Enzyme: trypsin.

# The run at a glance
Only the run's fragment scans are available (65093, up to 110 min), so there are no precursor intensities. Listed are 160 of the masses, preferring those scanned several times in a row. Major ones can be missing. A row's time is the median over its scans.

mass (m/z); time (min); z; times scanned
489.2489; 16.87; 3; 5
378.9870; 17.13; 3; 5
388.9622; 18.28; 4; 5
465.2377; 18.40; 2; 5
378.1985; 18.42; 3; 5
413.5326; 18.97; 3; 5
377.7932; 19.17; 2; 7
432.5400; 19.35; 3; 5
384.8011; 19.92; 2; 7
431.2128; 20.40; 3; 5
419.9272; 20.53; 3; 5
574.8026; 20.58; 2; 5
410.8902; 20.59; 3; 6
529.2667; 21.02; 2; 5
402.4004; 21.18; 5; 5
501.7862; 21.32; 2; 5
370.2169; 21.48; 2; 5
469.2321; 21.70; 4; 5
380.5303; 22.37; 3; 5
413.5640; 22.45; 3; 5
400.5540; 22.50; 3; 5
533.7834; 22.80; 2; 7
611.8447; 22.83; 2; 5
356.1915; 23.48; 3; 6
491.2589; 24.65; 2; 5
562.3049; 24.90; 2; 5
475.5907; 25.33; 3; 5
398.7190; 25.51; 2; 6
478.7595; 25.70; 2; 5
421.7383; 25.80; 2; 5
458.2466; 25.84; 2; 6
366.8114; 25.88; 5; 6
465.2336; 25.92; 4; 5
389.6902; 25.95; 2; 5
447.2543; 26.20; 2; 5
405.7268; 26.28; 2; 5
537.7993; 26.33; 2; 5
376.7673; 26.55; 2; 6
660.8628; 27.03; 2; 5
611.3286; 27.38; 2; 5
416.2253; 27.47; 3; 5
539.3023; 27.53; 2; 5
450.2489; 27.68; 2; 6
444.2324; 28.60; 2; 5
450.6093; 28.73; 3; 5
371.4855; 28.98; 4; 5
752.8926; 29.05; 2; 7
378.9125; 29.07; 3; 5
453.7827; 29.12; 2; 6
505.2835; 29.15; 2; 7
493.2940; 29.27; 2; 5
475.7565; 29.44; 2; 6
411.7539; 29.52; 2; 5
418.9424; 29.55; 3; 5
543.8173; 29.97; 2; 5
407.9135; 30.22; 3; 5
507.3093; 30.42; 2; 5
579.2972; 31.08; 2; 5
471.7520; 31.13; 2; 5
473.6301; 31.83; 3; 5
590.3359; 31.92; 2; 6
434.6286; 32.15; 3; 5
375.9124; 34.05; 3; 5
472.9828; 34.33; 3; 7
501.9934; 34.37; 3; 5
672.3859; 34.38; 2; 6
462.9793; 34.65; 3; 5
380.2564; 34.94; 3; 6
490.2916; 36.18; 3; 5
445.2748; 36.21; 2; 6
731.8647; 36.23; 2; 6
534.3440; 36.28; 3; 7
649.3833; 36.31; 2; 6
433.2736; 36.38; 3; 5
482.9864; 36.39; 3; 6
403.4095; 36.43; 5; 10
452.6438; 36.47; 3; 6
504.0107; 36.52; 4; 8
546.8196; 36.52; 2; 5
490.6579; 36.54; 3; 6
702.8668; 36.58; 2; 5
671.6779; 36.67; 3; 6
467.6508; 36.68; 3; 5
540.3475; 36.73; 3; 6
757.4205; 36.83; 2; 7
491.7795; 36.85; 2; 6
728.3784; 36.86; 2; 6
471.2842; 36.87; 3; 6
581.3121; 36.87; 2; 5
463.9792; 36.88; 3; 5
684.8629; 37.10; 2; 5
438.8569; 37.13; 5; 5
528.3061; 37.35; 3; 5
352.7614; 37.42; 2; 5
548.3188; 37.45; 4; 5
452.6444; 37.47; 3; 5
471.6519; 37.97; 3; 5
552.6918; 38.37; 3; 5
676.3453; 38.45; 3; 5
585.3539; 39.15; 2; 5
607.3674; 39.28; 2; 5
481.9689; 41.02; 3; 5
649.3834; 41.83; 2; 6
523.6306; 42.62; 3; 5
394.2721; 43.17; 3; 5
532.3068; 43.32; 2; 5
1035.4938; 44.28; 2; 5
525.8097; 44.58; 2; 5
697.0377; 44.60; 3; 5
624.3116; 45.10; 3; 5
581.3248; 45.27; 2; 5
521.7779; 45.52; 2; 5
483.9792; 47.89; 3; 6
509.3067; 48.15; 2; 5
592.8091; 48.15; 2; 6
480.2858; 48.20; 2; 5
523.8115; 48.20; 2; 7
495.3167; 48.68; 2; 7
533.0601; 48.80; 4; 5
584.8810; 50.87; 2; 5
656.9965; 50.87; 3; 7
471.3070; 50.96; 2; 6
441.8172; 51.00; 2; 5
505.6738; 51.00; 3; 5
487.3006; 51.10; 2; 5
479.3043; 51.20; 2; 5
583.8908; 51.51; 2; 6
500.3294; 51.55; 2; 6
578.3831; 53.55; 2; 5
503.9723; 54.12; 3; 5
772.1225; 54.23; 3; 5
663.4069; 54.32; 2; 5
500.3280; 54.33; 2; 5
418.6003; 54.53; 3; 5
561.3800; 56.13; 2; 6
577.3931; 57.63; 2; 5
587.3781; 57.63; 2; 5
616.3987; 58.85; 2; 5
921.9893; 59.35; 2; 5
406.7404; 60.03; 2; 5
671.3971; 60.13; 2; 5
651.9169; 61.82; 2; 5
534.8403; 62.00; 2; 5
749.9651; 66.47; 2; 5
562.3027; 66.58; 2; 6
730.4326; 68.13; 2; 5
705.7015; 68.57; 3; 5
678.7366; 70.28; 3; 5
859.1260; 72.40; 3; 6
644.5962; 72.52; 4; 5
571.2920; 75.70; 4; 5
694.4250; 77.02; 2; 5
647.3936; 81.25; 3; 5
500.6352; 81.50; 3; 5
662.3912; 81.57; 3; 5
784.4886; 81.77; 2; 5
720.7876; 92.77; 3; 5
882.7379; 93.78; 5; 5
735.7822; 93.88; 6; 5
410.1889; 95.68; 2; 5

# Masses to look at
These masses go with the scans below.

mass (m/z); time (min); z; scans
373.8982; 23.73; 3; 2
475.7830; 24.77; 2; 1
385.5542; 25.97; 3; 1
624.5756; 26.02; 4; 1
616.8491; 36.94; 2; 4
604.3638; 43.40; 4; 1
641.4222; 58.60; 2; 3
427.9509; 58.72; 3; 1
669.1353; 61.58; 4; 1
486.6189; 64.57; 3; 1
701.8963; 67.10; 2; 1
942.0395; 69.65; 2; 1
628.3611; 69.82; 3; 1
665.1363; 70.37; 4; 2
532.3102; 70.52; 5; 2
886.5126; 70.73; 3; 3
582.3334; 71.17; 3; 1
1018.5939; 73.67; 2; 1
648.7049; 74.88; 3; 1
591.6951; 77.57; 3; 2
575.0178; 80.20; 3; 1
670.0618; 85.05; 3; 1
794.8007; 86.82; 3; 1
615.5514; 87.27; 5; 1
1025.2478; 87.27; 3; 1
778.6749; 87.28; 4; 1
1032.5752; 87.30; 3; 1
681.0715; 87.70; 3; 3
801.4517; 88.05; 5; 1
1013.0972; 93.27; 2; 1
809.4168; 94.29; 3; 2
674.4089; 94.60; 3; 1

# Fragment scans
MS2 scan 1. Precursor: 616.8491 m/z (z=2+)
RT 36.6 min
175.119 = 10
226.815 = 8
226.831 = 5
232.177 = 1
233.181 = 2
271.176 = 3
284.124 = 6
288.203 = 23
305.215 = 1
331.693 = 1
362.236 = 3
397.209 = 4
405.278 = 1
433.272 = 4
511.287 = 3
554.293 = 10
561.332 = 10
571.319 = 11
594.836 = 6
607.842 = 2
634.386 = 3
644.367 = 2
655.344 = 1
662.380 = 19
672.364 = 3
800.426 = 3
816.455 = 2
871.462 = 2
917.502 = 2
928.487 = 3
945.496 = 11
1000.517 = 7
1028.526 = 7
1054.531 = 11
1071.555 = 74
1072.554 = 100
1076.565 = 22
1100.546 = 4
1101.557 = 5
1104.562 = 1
Fragment matches: y1 +R = 175.119, y2 +L = 288.203, y5 +PGE = 571.319, y6 +T = 672.364, y7 +Q = 800.426, y8 +A = 871.462, b1 +[TMTpro]-G = 362.236, b2 +A = 433.272, b3 +Q = 561.332, b4 +T = 662.380, b6 +PG = 816.455, b7 +E = 945.496, y2-NH3 = 271.176, y5-NH3 = 554.293, y6-NH3 = 655.344, b4-H2O = 644.367, a2 = 405.278, a4 = 634.386, a7 = 917.502, parent-H2O²⁺ = 607.842, internal PGE = 284.124, internal PGEL = 397.209, intact tag = 305.215
Interpretation: [TMTpro]-GAQTPGELR
ID confidence: very high

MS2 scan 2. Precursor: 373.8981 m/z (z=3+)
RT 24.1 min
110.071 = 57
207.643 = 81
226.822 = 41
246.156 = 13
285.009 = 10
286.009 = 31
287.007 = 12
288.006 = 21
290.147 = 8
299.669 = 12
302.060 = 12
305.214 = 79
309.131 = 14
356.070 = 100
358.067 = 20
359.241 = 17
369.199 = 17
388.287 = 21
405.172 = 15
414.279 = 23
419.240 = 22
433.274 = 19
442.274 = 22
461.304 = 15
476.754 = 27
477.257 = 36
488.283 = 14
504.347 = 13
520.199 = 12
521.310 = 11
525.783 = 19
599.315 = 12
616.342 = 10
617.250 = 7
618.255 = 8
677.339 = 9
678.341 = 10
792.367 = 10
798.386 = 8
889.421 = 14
Fragment matches: no ion series assigned
Interpretation: no reliable match

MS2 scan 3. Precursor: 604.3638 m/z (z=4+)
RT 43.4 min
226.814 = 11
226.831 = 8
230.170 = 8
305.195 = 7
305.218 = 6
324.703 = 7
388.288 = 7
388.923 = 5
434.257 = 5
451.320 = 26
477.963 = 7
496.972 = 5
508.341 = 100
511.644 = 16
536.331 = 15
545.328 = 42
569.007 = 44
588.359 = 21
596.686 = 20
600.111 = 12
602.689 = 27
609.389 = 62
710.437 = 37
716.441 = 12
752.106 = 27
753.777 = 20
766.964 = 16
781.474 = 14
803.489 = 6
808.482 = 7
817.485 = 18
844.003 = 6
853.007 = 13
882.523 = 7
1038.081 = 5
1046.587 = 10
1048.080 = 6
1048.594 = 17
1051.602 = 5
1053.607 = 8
Fragment matches: y1 +K[TMTpro] = 451.320, y2 +G = 508.341, y3 +T = 609.389, y3²⁺ = 305.195, y4 +T = 710.437, y5 +A = 781.474, y6 +T = 882.523, b8²⁺ = 716.441, b8³⁺ = 477.963, b9²⁺ +T = 766.964, b9³⁺ = 511.644, b10²⁺ +T = 817.485, b10³⁺ = 545.328, b11²⁺ +A = 853.007, b11³⁺ = 569.007, b12³⁺ +T = 602.689, b5-NH3²⁺ = 588.359, b10-H2O²⁺ = 808.482, b11-H2O²⁺ = 844.003, parent-NH3⁴⁺ = 600.111
Interpretation: [TMTpro]-RAPMK[TMTpro]PAATTATTGK[TMTpro]
ID confidence: very high

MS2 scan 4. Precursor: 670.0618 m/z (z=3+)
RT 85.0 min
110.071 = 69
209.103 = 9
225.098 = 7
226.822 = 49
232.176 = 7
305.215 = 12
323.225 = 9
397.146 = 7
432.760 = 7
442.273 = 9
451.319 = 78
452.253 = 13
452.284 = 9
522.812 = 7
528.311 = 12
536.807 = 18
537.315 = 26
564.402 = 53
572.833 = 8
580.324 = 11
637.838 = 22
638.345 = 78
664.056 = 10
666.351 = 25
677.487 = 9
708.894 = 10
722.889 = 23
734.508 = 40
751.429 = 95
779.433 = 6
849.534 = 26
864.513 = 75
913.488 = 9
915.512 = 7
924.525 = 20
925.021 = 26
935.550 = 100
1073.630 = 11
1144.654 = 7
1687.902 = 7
Fragment matches: y1 +K[TMTpro] = 451.319, y2 +I = 564.402, y3 +L = 677.487, y4 +G = 734.508, y5 +D = 849.534, y7 +HS = 1073.630, y7²⁺ = 537.315, y8 +A = 1144.654, y8²⁺ = 572.833, b1 +[TMTpro]-F = 452.284, b3 +AD = 638.345, b4 +L = 751.429, b5 +L = 864.513, b6 +A = 935.550, b7²⁺ +H = 536.807, b8²⁺ +S = 580.324, b9²⁺ +D = 637.838, b10²⁺ +G = 666.351, b11²⁺ +L = 722.889, b12²⁺ +I = 779.433, y7-H2O²⁺ = 528.311, parent-H2O³⁺ = 664.056, internal AH = 209.103, internal HS = 225.098, internal HSDG = 397.146, imm(H) = 110.071, intact tag = 305.215
Interpretation: [TMTpro]-FADLLAHSDGLIK[TMTpro]
ID confidence: very high

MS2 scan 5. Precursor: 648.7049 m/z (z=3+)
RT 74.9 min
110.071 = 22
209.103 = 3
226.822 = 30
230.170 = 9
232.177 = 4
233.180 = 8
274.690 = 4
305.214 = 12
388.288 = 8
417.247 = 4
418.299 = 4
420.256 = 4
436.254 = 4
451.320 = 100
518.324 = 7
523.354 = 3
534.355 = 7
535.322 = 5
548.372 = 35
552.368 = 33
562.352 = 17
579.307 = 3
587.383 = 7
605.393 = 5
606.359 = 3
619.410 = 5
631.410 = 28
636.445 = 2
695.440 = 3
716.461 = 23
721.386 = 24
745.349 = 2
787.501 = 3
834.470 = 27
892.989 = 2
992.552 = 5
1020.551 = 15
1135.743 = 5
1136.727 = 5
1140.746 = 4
Fragment matches: y1 +K[TMTpro] = 451.320, y2 +P = 548.372, y2²⁺ = 274.690, y3 +A = 619.410, y4 +P = 716.461, y5 +A = 787.501, b1 +[TMTpro]-M = 436.254, b2 +V = 535.322, b3 +A = 606.359, b4 +D = 721.386, b5 +L = 834.470, b6 +W = 1020.551, b7²⁺ +H = 579.307, a6 = 992.552, internal HA = 209.103, imm(H) = 110.071, intact tag = 305.214
Interpretation: [TMTpro]-MVADLWHAPAPK[TMTpro]
ID confidence: very high

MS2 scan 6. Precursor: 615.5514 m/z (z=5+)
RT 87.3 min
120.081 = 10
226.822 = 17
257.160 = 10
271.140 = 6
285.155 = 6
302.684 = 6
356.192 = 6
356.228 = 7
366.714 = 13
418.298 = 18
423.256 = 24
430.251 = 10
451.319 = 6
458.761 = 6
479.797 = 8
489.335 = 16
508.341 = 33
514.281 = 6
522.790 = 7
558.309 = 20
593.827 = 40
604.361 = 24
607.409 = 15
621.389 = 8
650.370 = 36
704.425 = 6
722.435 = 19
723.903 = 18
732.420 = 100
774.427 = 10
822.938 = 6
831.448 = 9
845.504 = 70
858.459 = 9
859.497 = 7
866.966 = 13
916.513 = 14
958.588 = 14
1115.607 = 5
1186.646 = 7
Fragment matches: y1 +K[TMTpro] = 451.319, y2 +G = 508.341, y3 +V = 607.409, y4 +D = 722.435, y5 +H = 859.497, y5²⁺ = 430.251, y6 +G = 916.513, y6²⁺ = 458.761, y7²⁺ +Q = 522.790, y8 +A = 1115.607, y8²⁺ = 558.309, y9 +A = 1186.646, y9²⁺ = 593.827, y10²⁺ +I = 650.370, y11²⁺ +F = 723.903, y12²⁺ +T = 774.427, y13²⁺ +N = 831.448, y14²⁺ +A = 866.966, b1 +[TMTpro]-I = 418.298, b2 +A = 489.335, b3 +D = 604.361, b4 +Q = 732.420, b5 +L = 845.504, b6 +I = 958.588, y4-H2O = 704.425, y7-NH3²⁺ = 514.281, y13-NH3²⁺ = 822.938, y14-NH3²⁺ = 858.459, internal AAQ = 271.140, internal GGGI = 285.155, internal GIAN = 356.192, imm(F) = 120.081
Interpretation: [TMTpro]-IADQLIVGGGIANTFIAAQGHDVGK[TMTpro]
ID confidence: very high

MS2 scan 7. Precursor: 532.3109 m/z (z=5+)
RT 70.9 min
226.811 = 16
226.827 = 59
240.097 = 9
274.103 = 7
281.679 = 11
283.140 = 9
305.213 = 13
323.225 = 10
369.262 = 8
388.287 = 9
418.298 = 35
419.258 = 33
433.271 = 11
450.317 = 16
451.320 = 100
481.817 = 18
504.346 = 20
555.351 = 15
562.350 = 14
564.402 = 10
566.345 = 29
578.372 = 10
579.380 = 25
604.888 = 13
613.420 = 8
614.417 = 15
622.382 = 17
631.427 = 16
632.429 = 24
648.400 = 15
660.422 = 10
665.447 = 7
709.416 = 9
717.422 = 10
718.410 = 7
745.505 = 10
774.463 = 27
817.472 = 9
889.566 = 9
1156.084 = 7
Fragment matches: y1 +K[TMTpro] = 451.320, y2 +D = 566.345, b1²⁺ +[TMTpro]-K[TMTpro] = 369.262, b3²⁺ +PQ = 481.817, b4²⁺ +F = 555.351, b5²⁺ +V = 604.888, b6²⁺ +S = 648.400, internal PGQ = 283.140, intact tag = 305.213
Interpretation: [TMTpro]-K[TMTpro]PQFVSPGQMGNIVDK[TMTpro]
ID confidence: high

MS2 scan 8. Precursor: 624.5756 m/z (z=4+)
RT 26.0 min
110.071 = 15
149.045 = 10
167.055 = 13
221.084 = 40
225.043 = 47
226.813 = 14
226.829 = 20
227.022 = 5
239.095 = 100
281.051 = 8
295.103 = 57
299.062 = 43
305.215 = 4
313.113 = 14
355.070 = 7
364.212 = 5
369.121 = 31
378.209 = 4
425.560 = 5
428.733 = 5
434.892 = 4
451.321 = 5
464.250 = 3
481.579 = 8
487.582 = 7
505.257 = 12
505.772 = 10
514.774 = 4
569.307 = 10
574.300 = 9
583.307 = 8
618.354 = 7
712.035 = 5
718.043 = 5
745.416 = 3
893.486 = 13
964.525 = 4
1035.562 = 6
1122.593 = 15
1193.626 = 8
Fragment matches: y8 = 893.486, y9 +A = 964.525, y10 +A = 1035.562, y11 +S = 1122.593, y12 +A = 1193.626, b5 = 618.354, b6²⁺ +H = 378.209, b7²⁺ +T = 428.733, b8²⁺ +A = 464.250, b9²⁺ +T = 514.774, b10²⁺ +H = 583.307, b11³⁺ +H = 434.892, b13³⁺ +AS = 487.582, b20³⁺ = 718.043, b9-H2O²⁺ = 505.772, b10-H2O²⁺ = 574.300, imm(H) = 110.071, intact tag = 305.215
Interpretation: [TMTpro]-GAAGGHTATHHASAAPARPQPVE
ID confidence: very high

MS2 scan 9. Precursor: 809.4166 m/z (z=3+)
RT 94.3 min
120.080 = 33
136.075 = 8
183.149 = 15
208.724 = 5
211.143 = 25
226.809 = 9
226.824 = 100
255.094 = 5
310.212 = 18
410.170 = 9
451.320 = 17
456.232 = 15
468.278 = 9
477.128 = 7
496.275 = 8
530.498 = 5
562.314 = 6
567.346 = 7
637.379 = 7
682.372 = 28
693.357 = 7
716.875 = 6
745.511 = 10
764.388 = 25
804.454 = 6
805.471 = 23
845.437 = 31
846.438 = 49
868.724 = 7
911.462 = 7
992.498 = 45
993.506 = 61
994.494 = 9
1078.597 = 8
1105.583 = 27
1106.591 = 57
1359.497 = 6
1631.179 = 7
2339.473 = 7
Fragment matches: y1 +K[TMTpro] = 451.320, y3 +DA = 637.379, y5 +PA = 805.471, b3 +[TMTpro]-EGA = 562.314, b4 +M = 693.357, b5 +A = 764.388, b6 +F = 911.462, imm(F) = 120.080
Interpretation: [TMTpro]-EGAMAFFDVFAMPADAK[TMTpro]
ID confidence: high

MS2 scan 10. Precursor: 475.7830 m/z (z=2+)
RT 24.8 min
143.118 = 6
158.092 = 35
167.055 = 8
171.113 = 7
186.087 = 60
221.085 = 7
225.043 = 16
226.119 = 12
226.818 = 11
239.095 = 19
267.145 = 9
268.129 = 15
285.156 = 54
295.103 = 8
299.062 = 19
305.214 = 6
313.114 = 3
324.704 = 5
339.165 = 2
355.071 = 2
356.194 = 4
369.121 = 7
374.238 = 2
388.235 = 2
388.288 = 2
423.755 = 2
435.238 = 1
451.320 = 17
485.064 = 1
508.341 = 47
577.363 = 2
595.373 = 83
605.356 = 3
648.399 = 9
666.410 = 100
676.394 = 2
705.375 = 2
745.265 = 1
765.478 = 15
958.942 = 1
Fragment matches: y1 +K[TMTpro] = 451.320, y2 +G = 508.341, y3 +S = 595.373, y4 +A = 666.410, y5 +V = 765.478, b2 +NA = 186.087, b3 +V = 285.156, b4 +A = 356.194, y3-H2O = 577.363, y4-H2O = 648.399, y4-H2O²⁺ = 324.704, y5-H2O²⁺ = 374.238, b3-H2O = 267.145, b3-NH3 = 268.129, b4-NH3 = 339.165, a2 = 158.092, internal AV-CO = 143.118, internal AV = 171.113, intact tag = 305.214
Interpretation: NAVASGK[TMTpro]
ID confidence: very high

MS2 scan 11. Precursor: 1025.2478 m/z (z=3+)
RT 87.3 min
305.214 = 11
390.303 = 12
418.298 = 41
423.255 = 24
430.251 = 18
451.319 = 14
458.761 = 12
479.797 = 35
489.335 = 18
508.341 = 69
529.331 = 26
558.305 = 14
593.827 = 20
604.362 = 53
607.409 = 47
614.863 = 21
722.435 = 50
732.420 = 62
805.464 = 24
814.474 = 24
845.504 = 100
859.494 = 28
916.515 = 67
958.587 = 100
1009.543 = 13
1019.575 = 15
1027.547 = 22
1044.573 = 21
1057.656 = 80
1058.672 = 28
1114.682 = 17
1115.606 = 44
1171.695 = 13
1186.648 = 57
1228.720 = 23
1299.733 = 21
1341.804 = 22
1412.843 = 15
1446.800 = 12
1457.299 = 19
The same neutral mass as scan 6, in a different charge state and at about the same time. Shared peaks include scan 6's y5, y5²⁺, y6, y6²⁺, y8, y8²⁺, y9 and y9²⁺.
Fragment matches: y1 +K[TMTpro] = 451.319, y2 +G = 508.341, y3 +V = 607.409, y4 +D = 722.435, y5 +H = 859.494, y5²⁺ = 430.251, y6 +G = 916.515, y6²⁺ = 458.761, y7 +Q = 1044.573, y8 +A = 1115.606, y8²⁺ = 558.305, y9 +A = 1186.648, y9²⁺ = 593.827, y10 +I = 1299.733, y11 +F = 1446.800, b1 +[TMTpro]-I = 418.298, b2 +A = 489.335, b3 +D = 604.362, b4 +Q = 732.420, b5 +L = 845.504, b6 +I = 958.587, b7 +V = 1057.656, b8 +G = 1114.682, b9 +G = 1171.695, b10 +G = 1228.720, b11 +I = 1341.804, b12 +A = 1412.843, y7-NH3 = 1027.547, a1 = 390.303, parent-NH3³⁺ = 1019.575, intact tag = 305.214
Interpretation: [TMTpro]-IADQLIVGGGIANTFIAAQGHDVGK[TMTpro]
ID confidence: very high

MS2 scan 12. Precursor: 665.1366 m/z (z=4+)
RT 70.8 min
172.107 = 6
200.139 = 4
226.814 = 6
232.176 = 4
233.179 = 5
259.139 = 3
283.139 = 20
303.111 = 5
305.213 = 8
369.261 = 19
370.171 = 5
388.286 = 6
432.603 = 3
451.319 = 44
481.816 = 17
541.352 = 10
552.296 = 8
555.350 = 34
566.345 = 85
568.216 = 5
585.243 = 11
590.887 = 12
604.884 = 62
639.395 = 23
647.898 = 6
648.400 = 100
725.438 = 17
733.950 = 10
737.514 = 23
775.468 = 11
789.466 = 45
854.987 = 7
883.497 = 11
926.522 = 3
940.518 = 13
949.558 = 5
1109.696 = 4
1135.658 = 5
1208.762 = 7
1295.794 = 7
Same neutral mass as scan 7, in a different charge state and at about the same time. Shared peaks include that scan's b1²⁺, b3²⁺, b4²⁺, b5²⁺, b6²⁺, y1 and y2.
Fragment matches: y1 +K[TMTpro] = 451.319, y2 +D = 566.345, y6 = 949.558, b1 +[TMTpro]-K[TMTpro] = 737.514, b1²⁺ = 369.261, b3²⁺ +PQ = 481.816, b4 +F = 1109.696, b4²⁺ = 555.350, b5 +V = 1208.762, b5²⁺ = 604.884, b6 +S = 1295.794, b6²⁺ = 648.400, b8²⁺ +PG = 725.438, b9²⁺ +Q = 789.466, b10²⁺ +M = 854.987, b11²⁺ +G = 883.497, b12²⁺ +N = 940.518, b6-H2O²⁺ = 639.395, internal PGQ = 283.139, internal MGN = 303.111, internal SPGQ = 370.171, internal PGQMGN = 585.243, intact tag = 305.213
Interpretation: [TMTpro]-K[TMTpro]PQFVSPGQMGNIVDK[TMTpro]
ID confidence: very high

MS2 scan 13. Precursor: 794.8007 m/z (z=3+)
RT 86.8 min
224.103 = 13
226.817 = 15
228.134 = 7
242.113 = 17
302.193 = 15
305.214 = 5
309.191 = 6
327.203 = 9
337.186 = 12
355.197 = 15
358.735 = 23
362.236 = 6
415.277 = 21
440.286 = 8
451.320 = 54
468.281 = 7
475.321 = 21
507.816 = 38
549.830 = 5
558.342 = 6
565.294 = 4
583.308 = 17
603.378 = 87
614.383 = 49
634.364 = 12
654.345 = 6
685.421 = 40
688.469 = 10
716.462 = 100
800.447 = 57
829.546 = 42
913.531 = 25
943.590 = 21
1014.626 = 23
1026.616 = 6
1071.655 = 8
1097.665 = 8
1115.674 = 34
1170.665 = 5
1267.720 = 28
Fragment matches: y1 +K[TMTpro] = 451.320, y2 +Y = 614.383, y3 +A = 685.421, y4 +D = 800.447, y5 +L = 913.531, y6 +L = 1026.616, y8 +GS = 1170.665, y9 +P = 1267.720, y9²⁺ = 634.364, b1 +[TMTpro]-G = 362.236, b2 +I = 475.321, b3 +Q = 603.378, b4 +I = 716.462, b5 +I = 829.546, b6 +N = 943.590, b7 +A = 1014.626, b8 +T = 1115.674, b8-H2O = 1097.665, a4 = 688.469, internal PGS-H2O = 224.103, internal IN = 228.134, internal PGS = 242.113, internal PGSL = 355.197, internal PGSLL = 468.281, internal PGSLLD = 583.308, intact tag = 305.214
Interpretation: [TMTpro]-GIQIINATPGSLLDAYK[TMTpro]
ID confidence: very high

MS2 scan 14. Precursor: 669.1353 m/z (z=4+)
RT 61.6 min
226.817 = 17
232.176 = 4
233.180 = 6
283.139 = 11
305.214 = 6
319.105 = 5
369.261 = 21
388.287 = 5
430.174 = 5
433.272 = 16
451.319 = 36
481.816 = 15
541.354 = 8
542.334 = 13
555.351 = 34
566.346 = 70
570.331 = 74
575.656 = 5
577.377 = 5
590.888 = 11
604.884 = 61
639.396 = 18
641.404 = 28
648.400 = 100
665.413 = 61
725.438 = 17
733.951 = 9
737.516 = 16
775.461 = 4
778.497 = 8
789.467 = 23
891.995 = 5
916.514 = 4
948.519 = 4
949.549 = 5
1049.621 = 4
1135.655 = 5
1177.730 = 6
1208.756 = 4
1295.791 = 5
Against scan 7, this peptide measures about 15.99 Da heavier. Shared peaks include scan 7's b1²⁺, b3²⁺, b4²⁺, b5²⁺, b6²⁺, y1 and y2.
Fragment matches: y1 +K[TMTpro] = 451.319, y2 +D = 566.346, y3 +V = 665.413, y4 +I = 778.497, b1 +[TMTpro]-K[TMTpro] = 737.516, b1²⁺ = 369.261, b3²⁺ +PQ = 481.816, b4²⁺ +F = 555.351, b5 +V = 1208.756, b5²⁺ = 604.884, b6 +S = 1295.791, b6²⁺ = 648.400, b8²⁺ +PG = 725.438, b9²⁺ +Q = 789.467, b12²⁺ +M[Oxidation]GN = 948.519, b6-H2O²⁺ = 639.396, internal PGQ = 283.139, internal M[Oxidation]GN = 319.105, internal PGQM[Oxidation] = 430.174, intact tag = 305.214
Interpretation: [TMTpro]-K[TMTpro]PQFVSPGQM[Oxidation]GNIVDK[TMTpro]
ID confidence: very high

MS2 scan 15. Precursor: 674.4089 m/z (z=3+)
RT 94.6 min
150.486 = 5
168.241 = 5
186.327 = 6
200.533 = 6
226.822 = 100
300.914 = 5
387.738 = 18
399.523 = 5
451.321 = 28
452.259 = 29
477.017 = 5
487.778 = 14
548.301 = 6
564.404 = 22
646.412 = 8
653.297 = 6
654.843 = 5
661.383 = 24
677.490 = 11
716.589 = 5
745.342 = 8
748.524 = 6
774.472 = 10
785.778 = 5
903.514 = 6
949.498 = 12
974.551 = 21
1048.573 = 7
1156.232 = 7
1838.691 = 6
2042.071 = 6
Fragment matches: y1 +K[TMTpro] = 451.321, y2 +L = 564.404, y3 +I = 677.490, y4 +A = 748.524, b2 +[TMTpro]-NE = 548.301, b3 +L = 661.383, b4 +I = 774.472, b5 +E = 903.514, b6 +A = 974.551
Interpretation: [TMTpro]-NELIEALGEAILK[TMTpro]
ID confidence: very high

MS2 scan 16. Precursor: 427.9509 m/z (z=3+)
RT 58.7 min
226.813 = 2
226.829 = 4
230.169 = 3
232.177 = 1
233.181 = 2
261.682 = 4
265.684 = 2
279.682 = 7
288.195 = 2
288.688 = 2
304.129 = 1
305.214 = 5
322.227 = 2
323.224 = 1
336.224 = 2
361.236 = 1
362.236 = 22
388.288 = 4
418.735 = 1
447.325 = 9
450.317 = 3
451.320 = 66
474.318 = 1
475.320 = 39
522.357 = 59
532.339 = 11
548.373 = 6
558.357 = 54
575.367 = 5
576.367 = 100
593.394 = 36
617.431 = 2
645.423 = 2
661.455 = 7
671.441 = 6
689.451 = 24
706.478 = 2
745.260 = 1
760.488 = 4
Fragment matches: y1 +K[TMTpro] = 451.320, y2 +A = 522.357, y2²⁺ = 261.682, y3 +A = 593.394, y4 +I = 706.478, b1 +[TMTpro]-G = 362.236, b2 +I = 475.320, b3 +T = 576.367, b4 +I = 689.451, b5 +A = 760.488, y3-NH3²⁺ = 288.688, b3-H2O = 558.357, b4-H2O = 671.441, a2 = 447.325, a3 = 548.373, a4 = 661.455, intact tag = 305.214
Interpretation: [TMTpro]-GITIAAK[TMTpro]
ID confidence: very high

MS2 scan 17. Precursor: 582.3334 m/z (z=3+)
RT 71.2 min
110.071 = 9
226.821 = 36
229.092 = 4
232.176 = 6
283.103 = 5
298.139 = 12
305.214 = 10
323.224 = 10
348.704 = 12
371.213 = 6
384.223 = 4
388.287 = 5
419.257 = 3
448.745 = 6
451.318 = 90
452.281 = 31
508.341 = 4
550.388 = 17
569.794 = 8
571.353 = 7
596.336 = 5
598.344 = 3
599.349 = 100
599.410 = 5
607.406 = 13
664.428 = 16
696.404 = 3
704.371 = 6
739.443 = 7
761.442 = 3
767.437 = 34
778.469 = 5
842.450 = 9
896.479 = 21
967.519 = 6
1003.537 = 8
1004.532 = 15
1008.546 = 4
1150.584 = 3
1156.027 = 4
Fragment matches: y1 +K[TMTpro] = 451.318, y2 +V = 550.388, y3 +G = 607.406, y4 +G = 664.428, y5 +N = 778.469, b1 +[TMTpro]-F = 452.281, b2 +F = 599.349, b3 +P = 696.404, b4 +A = 767.437, b5 +E = 896.479, b6 +A = 967.519, y5-NH3 = 761.442, a2 = 571.353, a4 = 739.443, internal NGG = 229.092, internal PAE = 298.139, intact tag = 305.214
Interpretation: [TMTpro]-FFPAEANGGVK[TMTpro]
ID confidence: very high

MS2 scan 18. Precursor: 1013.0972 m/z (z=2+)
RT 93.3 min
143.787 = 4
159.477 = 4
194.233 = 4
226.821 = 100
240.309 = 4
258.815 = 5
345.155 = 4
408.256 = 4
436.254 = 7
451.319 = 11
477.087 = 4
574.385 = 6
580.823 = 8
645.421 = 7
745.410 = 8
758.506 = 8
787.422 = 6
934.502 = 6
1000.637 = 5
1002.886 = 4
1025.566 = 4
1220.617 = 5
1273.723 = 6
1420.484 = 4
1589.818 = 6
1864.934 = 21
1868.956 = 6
Fragment matches: y1 +K[TMTpro] = 451.319, y7 = 1025.566, b3 +[TMTpro]-GLV = 574.385, b4 +A = 645.421, b5 +L = 758.506, b7 +IE = 1000.637, b10 +ASD = 1273.723
Interpretation: [TMTpro]-GLVALIEASDAMVK[TMTpro]
ID confidence: high

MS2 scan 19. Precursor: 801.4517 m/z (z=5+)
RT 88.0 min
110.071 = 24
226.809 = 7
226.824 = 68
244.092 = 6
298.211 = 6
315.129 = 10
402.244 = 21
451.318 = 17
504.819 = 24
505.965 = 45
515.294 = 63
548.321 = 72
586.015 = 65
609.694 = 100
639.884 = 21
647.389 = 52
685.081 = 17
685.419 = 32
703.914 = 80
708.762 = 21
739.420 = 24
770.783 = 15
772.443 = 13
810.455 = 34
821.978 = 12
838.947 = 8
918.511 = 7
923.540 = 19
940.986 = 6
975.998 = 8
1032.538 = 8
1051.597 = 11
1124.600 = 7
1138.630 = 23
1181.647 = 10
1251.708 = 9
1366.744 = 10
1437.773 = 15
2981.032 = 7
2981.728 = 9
Fragment matches: y4 = 402.244, y7 +SHI = 739.420, y8 +A = 810.455, y9 +L = 923.540, y10 +Q = 1051.597, y11 +S = 1138.630, y12 +L = 1251.708, y13 +D = 1366.744, y14 +A = 1437.773, y19²⁺ = 975.998, y20²⁺ +L = 1032.538, y22²⁺ +AI = 1124.600, b4²⁺ = 504.819, b7²⁺ +GVN = 639.884, b8²⁺ +Q = 703.914, b9²⁺ +H = 772.443, b9³⁺ = 515.294, b10²⁺ +V = 821.978, b10³⁺ = 548.321, b11³⁺ +L = 586.015, b12³⁺ +A = 609.694, b13³⁺ +I = 647.389, b14³⁺ +L = 685.081, b15³⁺ +A = 708.762, b17³⁺ +AD = 770.783, internal DQ = 244.092, internal LAI = 298.211, internal ADQ = 315.129, imm(H) = 110.071, b14³⁺ M+1 = 685.419
Interpretation: [TMTpro]-VK[TMTpro]GN[Deamidated]GVNQHVLAILAADQQADLSQLASHIGGLR
ID confidence: high

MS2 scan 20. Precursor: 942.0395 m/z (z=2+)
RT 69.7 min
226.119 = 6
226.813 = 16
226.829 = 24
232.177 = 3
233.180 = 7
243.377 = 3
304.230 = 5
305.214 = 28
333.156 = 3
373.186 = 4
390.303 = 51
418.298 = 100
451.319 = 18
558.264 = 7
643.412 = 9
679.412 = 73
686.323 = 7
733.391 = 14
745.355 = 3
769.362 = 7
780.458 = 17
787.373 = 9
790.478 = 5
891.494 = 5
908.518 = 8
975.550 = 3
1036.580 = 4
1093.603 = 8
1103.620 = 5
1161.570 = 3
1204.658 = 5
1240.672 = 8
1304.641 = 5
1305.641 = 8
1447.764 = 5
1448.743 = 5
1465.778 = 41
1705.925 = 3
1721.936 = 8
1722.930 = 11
Fragment matches: y1 +K[TMTpro] = 451.319, y3 +PM = 679.412, y4 +T = 780.458, y5 +Q = 908.518, y6 +Q = 1036.580, y7 +G = 1093.603, y8 +F = 1240.672, y10 +PQ = 1465.778, y10²⁺ = 733.391, b1 +[TMTpro]-I = 418.298, b3 +PQ = 643.412, b4 +F = 790.478, b6 +GQ = 975.550, b7 +Q = 1103.620, b8 +T = 1204.658, y5-NH3 = 891.494, y10-H2O = 1447.764, y10-NH3 = 1448.743, a1 = 390.303, internal PQ = 226.119, internal QFG = 333.156, internal PQF = 373.186, internal PQFGQ = 558.264, internal PQFGQQ = 686.323, intact tag = 305.214
Interpretation: [TMTpro]-IPQFGQQTPMK[TMTpro]
ID confidence: very high

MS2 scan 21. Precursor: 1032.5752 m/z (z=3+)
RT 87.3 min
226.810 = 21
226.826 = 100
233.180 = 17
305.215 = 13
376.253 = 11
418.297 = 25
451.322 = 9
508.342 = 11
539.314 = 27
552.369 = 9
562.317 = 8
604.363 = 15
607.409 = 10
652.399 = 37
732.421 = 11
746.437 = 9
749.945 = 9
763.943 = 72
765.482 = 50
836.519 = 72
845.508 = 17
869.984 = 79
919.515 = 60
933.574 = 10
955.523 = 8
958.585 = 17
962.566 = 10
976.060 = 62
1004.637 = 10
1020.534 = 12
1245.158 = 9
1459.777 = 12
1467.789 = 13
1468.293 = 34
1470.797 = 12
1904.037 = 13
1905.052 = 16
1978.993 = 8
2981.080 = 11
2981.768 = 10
Fragment matches: y1 +K[TMTpro] = 451.322, y2 +G = 508.342, y3 +V = 607.409, b1 +[TMTpro]-I = 418.297, b3 +AD = 604.363, b4 +Q = 732.421, b5 +L = 845.508, b6 +I = 958.585, b22²⁺ = 1245.158, intact tag = 305.215
Interpretation: [TMTpro]-IADQLIVGGGIANTFIAAQGHDVGK[TMTpro] + a sodium ion in place of a proton (+21.982 Da) (site open)
ID confidence: low

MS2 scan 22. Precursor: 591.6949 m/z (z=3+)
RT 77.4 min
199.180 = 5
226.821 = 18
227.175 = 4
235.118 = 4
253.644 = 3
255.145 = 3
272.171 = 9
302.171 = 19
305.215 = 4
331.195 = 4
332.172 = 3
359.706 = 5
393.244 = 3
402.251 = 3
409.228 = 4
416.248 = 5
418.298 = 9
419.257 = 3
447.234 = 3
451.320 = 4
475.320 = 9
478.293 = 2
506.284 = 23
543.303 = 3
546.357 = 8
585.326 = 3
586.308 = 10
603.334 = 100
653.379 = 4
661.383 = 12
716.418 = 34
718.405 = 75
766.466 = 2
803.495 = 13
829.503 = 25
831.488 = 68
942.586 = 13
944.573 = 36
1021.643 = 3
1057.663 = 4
Fragment matches: y2 +PR = 272.171, y3 +H = 409.228, y4 +P = 506.284, y4²⁺ = 253.644, y5 +P = 603.334, y5²⁺ = 302.171, y6 +L = 716.418, y7 +I = 829.503, y8 +L = 942.586, b1 +[TMTpro]-L = 418.298, b2 +G = 475.320, b3 +A = 546.357, b4 +D = 661.383, b5 +G = 718.405, b6 +I = 831.488, b7 +L = 944.573, b8 +I = 1057.663, y2-NH3 = 255.145, y5-NH3 = 586.308, a6 = 803.495, internal IL-CO = 199.180, internal IL = 227.175, internal PH = 235.118, internal PPH = 332.172, intact tag = 305.215
Interpretation: [TMTpro]-LGADGILILPPHPR
ID confidence: very high

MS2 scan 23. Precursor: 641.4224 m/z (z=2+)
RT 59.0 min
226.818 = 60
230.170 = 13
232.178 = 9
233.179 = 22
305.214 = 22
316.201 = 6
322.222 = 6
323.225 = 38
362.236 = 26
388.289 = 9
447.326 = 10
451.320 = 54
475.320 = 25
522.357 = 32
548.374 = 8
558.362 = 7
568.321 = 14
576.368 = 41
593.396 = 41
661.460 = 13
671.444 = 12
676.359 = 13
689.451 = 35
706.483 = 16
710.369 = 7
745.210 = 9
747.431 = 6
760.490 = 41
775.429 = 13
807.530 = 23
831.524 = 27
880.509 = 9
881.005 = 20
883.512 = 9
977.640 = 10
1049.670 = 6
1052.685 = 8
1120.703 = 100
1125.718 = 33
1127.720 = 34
Same neutral mass as scan 16, at another charge and at about the same time. Recurring here: scan 16's b2, b3, b4, b5, y1, y2, y3 and y4.
Fragment matches: y1 +K[TMTpro] = 451.320, y2 +A = 522.357, y3 +A = 593.396, y4 +I = 706.483, y5 +T = 807.530, b1 +[TMTpro]-G = 362.236, b2 +I = 475.320, b3 +T = 576.368, b4 +I = 689.451, b5 +A = 760.490, b6 +A = 831.524, b3-H2O = 558.362, b4-H2O = 671.444, a2 = 447.326, a3 = 548.374, a4 = 661.460, intact tag = 305.214
Interpretation: [TMTpro]-GITIAAK[TMTpro]
ID confidence: very high

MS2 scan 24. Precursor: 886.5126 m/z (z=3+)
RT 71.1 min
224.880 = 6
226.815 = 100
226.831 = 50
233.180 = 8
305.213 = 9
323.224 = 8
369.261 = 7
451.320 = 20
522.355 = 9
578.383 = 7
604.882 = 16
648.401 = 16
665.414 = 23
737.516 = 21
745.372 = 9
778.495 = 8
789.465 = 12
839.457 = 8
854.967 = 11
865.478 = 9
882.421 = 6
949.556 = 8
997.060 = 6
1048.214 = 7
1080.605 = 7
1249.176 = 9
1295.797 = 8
Same neutral mass as scan 12, in a different charge state and at about the same time. Recurring here: that scan's b1, b1²⁺, b5²⁺, b6, b6²⁺, b9²⁺, y1 and y6.
Fragment matches: y1 +K[TMTpro] = 451.320, y3 +VD = 665.414, y4 +I = 778.495, y6 +GN = 949.556, y7 +M = 1080.605, b1 +[TMTpro]-K[TMTpro] = 737.516, b1²⁺ = 369.261, b5²⁺ = 604.882, b6 +S = 1295.797, b6²⁺ = 648.401, b9²⁺ +PGQ = 789.465, b13²⁺ = 997.060, y13-H2O²⁺ = 839.457, intact tag = 305.213
Interpretation: [TMTpro]-K[TMTpro]PQFVSPGQMGNIVDK[TMTpro]
ID confidence: very high

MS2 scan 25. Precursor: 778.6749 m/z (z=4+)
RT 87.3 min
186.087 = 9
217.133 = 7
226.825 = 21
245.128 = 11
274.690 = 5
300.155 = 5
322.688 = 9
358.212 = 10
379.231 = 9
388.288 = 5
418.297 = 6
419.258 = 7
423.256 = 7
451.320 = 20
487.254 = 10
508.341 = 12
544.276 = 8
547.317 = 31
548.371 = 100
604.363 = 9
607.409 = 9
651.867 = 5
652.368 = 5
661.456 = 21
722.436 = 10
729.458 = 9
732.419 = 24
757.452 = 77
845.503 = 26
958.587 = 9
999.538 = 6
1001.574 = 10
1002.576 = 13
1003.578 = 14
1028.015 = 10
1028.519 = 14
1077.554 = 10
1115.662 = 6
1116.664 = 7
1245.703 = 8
Fragment matches: y1 +K[TMTpro] = 451.320, y2 +G = 508.341, y3 +V = 607.409, y18²⁺ = 1028.015, y19²⁺ +V = 1077.554, b1 +[TMTpro]-I = 418.297, b3 +AD = 604.363, b4 +Q = 732.419, b5 +L = 845.503, b6 +I = 958.587, y18²⁺ M+1 = 1028.519
Interpretation: [TMTpro]-IADQLIVGGGIANTFIAAQGHDVGK[TMTpro], carrying a calcium ion in place of two protons (+37.947 Da) at an undetermined site
ID confidence: low

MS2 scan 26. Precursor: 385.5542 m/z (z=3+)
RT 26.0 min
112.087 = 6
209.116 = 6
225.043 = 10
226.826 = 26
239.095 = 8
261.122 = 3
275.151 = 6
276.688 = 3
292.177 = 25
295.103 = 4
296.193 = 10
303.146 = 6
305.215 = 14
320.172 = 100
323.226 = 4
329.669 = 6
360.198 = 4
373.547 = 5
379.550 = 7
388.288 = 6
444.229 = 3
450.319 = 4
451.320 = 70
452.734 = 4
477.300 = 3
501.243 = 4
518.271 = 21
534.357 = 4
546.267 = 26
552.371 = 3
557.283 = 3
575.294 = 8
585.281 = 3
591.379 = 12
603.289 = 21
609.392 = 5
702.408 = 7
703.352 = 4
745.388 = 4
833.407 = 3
Fragment matches: y1 +K[TMTpro] = 451.320, y2 +T = 552.371, y2²⁺ = 276.688, y3 +G = 609.392, b2 +RY = 320.172, b3²⁺ +P = 209.116, b4 +E = 546.267, b5 +G = 603.289, y2-H2O = 534.357, y3-H2O = 591.379, y3-H2O²⁺ = 296.193, b2-NH3 = 303.146, b5-H2O = 585.281, a2 = 292.177, a4 = 518.271, a5 = 575.294, parent-H2O³⁺ = 379.550, internal YP = 261.122, imm(R-NH3) = 112.087, intact tag = 305.215
Interpretation: RYPEGTK[TMTpro]
ID confidence: very high

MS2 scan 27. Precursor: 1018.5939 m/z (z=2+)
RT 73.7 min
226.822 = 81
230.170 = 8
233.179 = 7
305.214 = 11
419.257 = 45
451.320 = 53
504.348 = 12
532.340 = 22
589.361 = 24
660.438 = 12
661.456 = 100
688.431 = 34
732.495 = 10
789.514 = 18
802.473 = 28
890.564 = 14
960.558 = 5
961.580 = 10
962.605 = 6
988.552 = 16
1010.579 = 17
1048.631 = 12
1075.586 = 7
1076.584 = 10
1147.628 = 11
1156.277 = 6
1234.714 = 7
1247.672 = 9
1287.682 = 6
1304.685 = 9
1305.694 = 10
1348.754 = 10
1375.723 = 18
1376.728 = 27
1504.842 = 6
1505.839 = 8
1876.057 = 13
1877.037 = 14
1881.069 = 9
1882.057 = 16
Fragment matches: y1 +K[TMTpro] = 451.320, y3 +PI = 661.456, y4 +A = 732.495, y5 +G = 789.514, y6 +T = 890.564, y8 +SA = 1048.631, y9 +W = 1234.714, y10 +N = 1348.754, y12 +GV = 1504.842, b1 +[TMTpro]-N = 419.257, b2 +I = 532.340, b3 +G = 589.361, b4 +V = 688.431, b5 +N = 802.473, b6 +W = 988.552, b7 +S = 1075.586, b9 +AT = 1247.672, b10 +G = 1304.685, b11 +A = 1375.723, a2 = 504.348, a4 = 660.438, a6 = 960.558, intact tag = 305.214, b10 M+1 = 1305.694, b11 M+1 = 1376.728, y12 M+1 = 1505.839
Interpretation: [TMTpro]-NIGVNWSATGAPIK[TMTpro]
ID confidence: very high

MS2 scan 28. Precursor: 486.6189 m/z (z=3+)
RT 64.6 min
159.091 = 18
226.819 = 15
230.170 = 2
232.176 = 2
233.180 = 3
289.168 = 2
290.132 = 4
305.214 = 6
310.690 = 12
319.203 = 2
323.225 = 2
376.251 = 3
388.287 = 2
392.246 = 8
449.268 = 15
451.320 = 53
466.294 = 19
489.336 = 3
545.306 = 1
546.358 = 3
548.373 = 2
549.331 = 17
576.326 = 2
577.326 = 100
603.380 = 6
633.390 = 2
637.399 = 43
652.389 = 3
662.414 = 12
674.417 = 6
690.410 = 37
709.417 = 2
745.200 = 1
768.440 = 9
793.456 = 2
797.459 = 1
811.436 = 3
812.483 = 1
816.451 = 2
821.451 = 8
Fragment matches: y1 +K[TMTpro] = 451.320, y2 +W = 637.399, y2²⁺ = 319.203, y3 +M = 768.440, b1 +[TMTpro]-S = 392.246, b2 +G = 449.268, b3 +Q = 577.326, b4 +I = 690.410, b5 +M = 821.451, y2-NH3²⁺ = 310.690, a3 = 549.331, a4 = 662.414, a5 = 793.456, imm(W) = 159.091, intact tag = 305.214
Interpretation: [TMTpro]-SGQIMWK[TMTpro]
ID confidence: very high

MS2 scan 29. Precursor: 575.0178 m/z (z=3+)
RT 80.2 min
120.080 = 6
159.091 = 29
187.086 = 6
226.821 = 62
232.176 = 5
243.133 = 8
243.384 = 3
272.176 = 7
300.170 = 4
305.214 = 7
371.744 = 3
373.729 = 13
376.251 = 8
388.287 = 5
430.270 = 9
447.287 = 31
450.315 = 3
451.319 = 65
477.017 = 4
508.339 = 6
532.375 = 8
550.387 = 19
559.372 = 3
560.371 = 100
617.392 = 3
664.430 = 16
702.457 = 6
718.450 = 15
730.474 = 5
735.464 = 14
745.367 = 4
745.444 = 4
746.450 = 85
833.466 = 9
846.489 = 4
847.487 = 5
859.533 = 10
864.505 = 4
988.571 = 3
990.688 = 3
Fragment matches: y1 +K[TMTpro] = 451.319, y2 +V = 550.387, y3 +N = 664.430, y4 +A = 735.464, y5 +E = 864.505, b1 +[TMTpro]-A = 376.251, b2 +A = 447.287, b3 +I = 560.371, b4 +W = 746.450, b5 +I = 859.533, b6 +E = 988.571, y5-NH3 = 847.487, a3 = 532.375, a4 = 718.450, internal IE = 243.133, internal IW-CO = 272.176, internal IW = 300.170, imm(W) = 159.091, intact tag = 305.214
Interpretation: [TMTpro]-AAIWIEANVK[TMTpro]
ID confidence: very high

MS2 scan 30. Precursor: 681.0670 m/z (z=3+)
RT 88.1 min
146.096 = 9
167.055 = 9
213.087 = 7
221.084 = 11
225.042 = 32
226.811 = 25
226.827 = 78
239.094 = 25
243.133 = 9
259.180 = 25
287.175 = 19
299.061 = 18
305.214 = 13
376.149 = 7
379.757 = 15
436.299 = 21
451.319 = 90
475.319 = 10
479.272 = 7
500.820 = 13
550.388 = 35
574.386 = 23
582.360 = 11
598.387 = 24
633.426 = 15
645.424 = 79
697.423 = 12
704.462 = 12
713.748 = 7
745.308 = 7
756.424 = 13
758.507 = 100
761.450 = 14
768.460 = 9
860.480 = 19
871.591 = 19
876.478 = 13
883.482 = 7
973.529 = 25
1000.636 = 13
Compared with scan 18, this peptide measures about 16.00 Da heavier. The peaks in common include that scan's b3, b4, b5, b7 and y1.
Fragment matches: y1 +K[TMTpro] = 451.319, y2 +V = 550.388, y3 +M[Oxidation] = 697.423, y4 +A = 768.460, y5 +D = 883.482, b2 +[TMTpro]-GL = 475.319, b3 +V = 574.386, b4 +A = 645.424, b5 +L = 758.507, b6 +I = 871.591, b7 +E = 1000.636, y3-CH4SO = 633.426, y4-CH4SO = 704.462, internal IE = 243.133, intact tag = 305.214
Interpretation: [TMTpro]-GLVALIEASDAM[Oxidation]VK[TMTpro]
ID confidence: very high

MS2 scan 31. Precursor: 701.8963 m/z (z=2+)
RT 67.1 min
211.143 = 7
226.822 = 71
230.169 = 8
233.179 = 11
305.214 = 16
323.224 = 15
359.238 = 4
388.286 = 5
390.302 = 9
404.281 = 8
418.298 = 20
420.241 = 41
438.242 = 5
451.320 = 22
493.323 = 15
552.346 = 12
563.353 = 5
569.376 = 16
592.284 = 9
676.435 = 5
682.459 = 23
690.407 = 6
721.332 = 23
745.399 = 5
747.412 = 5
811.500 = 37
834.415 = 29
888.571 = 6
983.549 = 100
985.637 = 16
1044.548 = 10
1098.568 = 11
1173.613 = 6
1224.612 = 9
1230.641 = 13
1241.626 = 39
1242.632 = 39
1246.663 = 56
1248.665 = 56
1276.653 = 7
Fragment matches: y3 +IAR = 359.238, y5 +PL = 569.376, y6 +I = 682.459, y7 +E = 811.500, y9 +GD = 983.549, b1 +[TMTpro]-N[Deamidated] = 420.241, b3 +GD = 592.284, b4 +E = 721.332, b5 +I = 834.415, b7 +PL = 1044.548, y5-NH3 = 552.346, intact tag = 305.214
Interpretation: [TMTpro]-N[Deamidated]GDEIPLIAR
ID confidence: very high

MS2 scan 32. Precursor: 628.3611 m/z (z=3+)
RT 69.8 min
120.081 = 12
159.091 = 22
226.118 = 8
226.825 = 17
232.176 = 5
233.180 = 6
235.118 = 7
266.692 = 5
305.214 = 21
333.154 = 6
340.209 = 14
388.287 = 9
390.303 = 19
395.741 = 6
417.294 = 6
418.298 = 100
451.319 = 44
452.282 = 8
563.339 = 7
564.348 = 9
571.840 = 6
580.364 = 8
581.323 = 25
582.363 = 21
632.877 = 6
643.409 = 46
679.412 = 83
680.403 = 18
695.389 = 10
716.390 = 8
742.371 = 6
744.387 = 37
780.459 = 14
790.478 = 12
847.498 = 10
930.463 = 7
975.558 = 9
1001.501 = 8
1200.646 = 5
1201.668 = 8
The same neutral mass as scan 20, at another charge and at about the same time. Recurring here: scan 20's b1, b3, b4, b6, y1, y3 and y4.
Fragment matches: y1 +K[TMTpro] = 451.319, y2 +M = 582.363, y3 +P = 679.412, y3²⁺ = 340.209, y4 +T = 780.459, b1 +[TMTpro]-I = 418.298, b3 +PQ = 643.409, b4 +F = 790.478, b5 +G = 847.498, b6 +Q = 975.558, y2-H2O = 564.348, a1 = 390.303, internal PQ = 226.118, internal QFG = 333.154, imm(F) = 120.081, intact tag = 305.214
Interpretation: [TMTpro]-IPQFGQQTPMK[TMTpro]
ID confidence: very high

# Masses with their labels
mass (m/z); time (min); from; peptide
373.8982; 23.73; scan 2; no label
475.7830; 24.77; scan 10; NAVASGK[TMTpro]
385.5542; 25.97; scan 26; RYPEGTK[TMTpro]
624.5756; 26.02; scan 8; [TMTpro]-GAAGGHTATHHASAAPARPQPVE
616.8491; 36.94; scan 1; [TMTpro]-GAQTPGELR
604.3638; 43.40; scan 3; [TMTpro]-RAPMK[TMTpro]PAATTATTGK[TMTpro]
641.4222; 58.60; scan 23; [TMTpro]-GITIAAK[TMTpro]
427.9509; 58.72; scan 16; [TMTpro]-GITIAAK[TMTpro]
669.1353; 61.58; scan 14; [TMTpro]-K[TMTpro]PQFVSPGQM[Oxidation]GNIVDK[TMTpro]
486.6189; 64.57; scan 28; [TMTpro]-SGQIMWK[TMTpro]
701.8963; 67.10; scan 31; [TMTpro]-N[Deamidated]GDEIPLIAR
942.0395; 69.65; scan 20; [TMTpro]-IPQFGQQTPMK[TMTpro]
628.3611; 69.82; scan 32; [TMTpro]-IPQFGQQTPMK[TMTpro]
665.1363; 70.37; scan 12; [TMTpro]-K[TMTpro]PQFVSPGQMGNIVDK[TMTpro]
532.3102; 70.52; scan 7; [TMTpro]-K[TMTpro]PQFVSPGQMGNIVDK[TMTpro]
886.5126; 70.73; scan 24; [TMTpro]-K[TMTpro]PQFVSPGQMGNIVDK[TMTpro]
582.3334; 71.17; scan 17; [TMTpro]-FFPAEANGGVK[TMTpro]
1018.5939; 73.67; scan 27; [TMTpro]-NIGVNWSATGAPIK[TMTpro]
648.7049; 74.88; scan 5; [TMTpro]-MVADLWHAPAPK[TMTpro]
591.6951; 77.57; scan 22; [TMTpro]-LGADGILILPPHPR
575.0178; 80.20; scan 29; [TMTpro]-AAIWIEANVK[TMTpro]
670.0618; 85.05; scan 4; [TMTpro]-FADLLAHSDGLIK[TMTpro]
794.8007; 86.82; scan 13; [TMTpro]-GIQIINATPGSLLDAYK[TMTpro]
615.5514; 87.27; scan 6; [TMTpro]-IADQLIVGGGIANTFIAAQGHDVGK[TMTpro]
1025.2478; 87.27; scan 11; [TMTpro]-IADQLIVGGGIANTFIAAQGHDVGK[TMTpro]
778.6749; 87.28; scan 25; [TMTpro]-IADQLIVGGGIANTFIAAQGHDVGK[TMTpro] with a calcium ion in place of two protons (+37.947 Da); the site is not settled (only a guess)
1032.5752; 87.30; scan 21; [TMTpro]-IADQLIVGGGIANTFIAAQGHDVGK[TMTpro] with a sodium ion in place of a proton (+21.982 Da) (unlocalised) (only a guess)
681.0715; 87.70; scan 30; [TMTpro]-GLVALIEASDAM[Oxidation]VK[TMTpro]
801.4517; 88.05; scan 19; [TMTpro]-VK[TMTpro]GN[Deamidated]GVNQHVLAILAADQQADLSQLASHIGGLR
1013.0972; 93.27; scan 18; [TMTpro]-GLVALIEASDAMVK[TMTpro]
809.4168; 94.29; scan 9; [TMTpro]-EGAMAFFDVFAMPADAK[TMTpro]
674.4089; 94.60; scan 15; [TMTpro]-NELIEALGEAILK[TMTpro]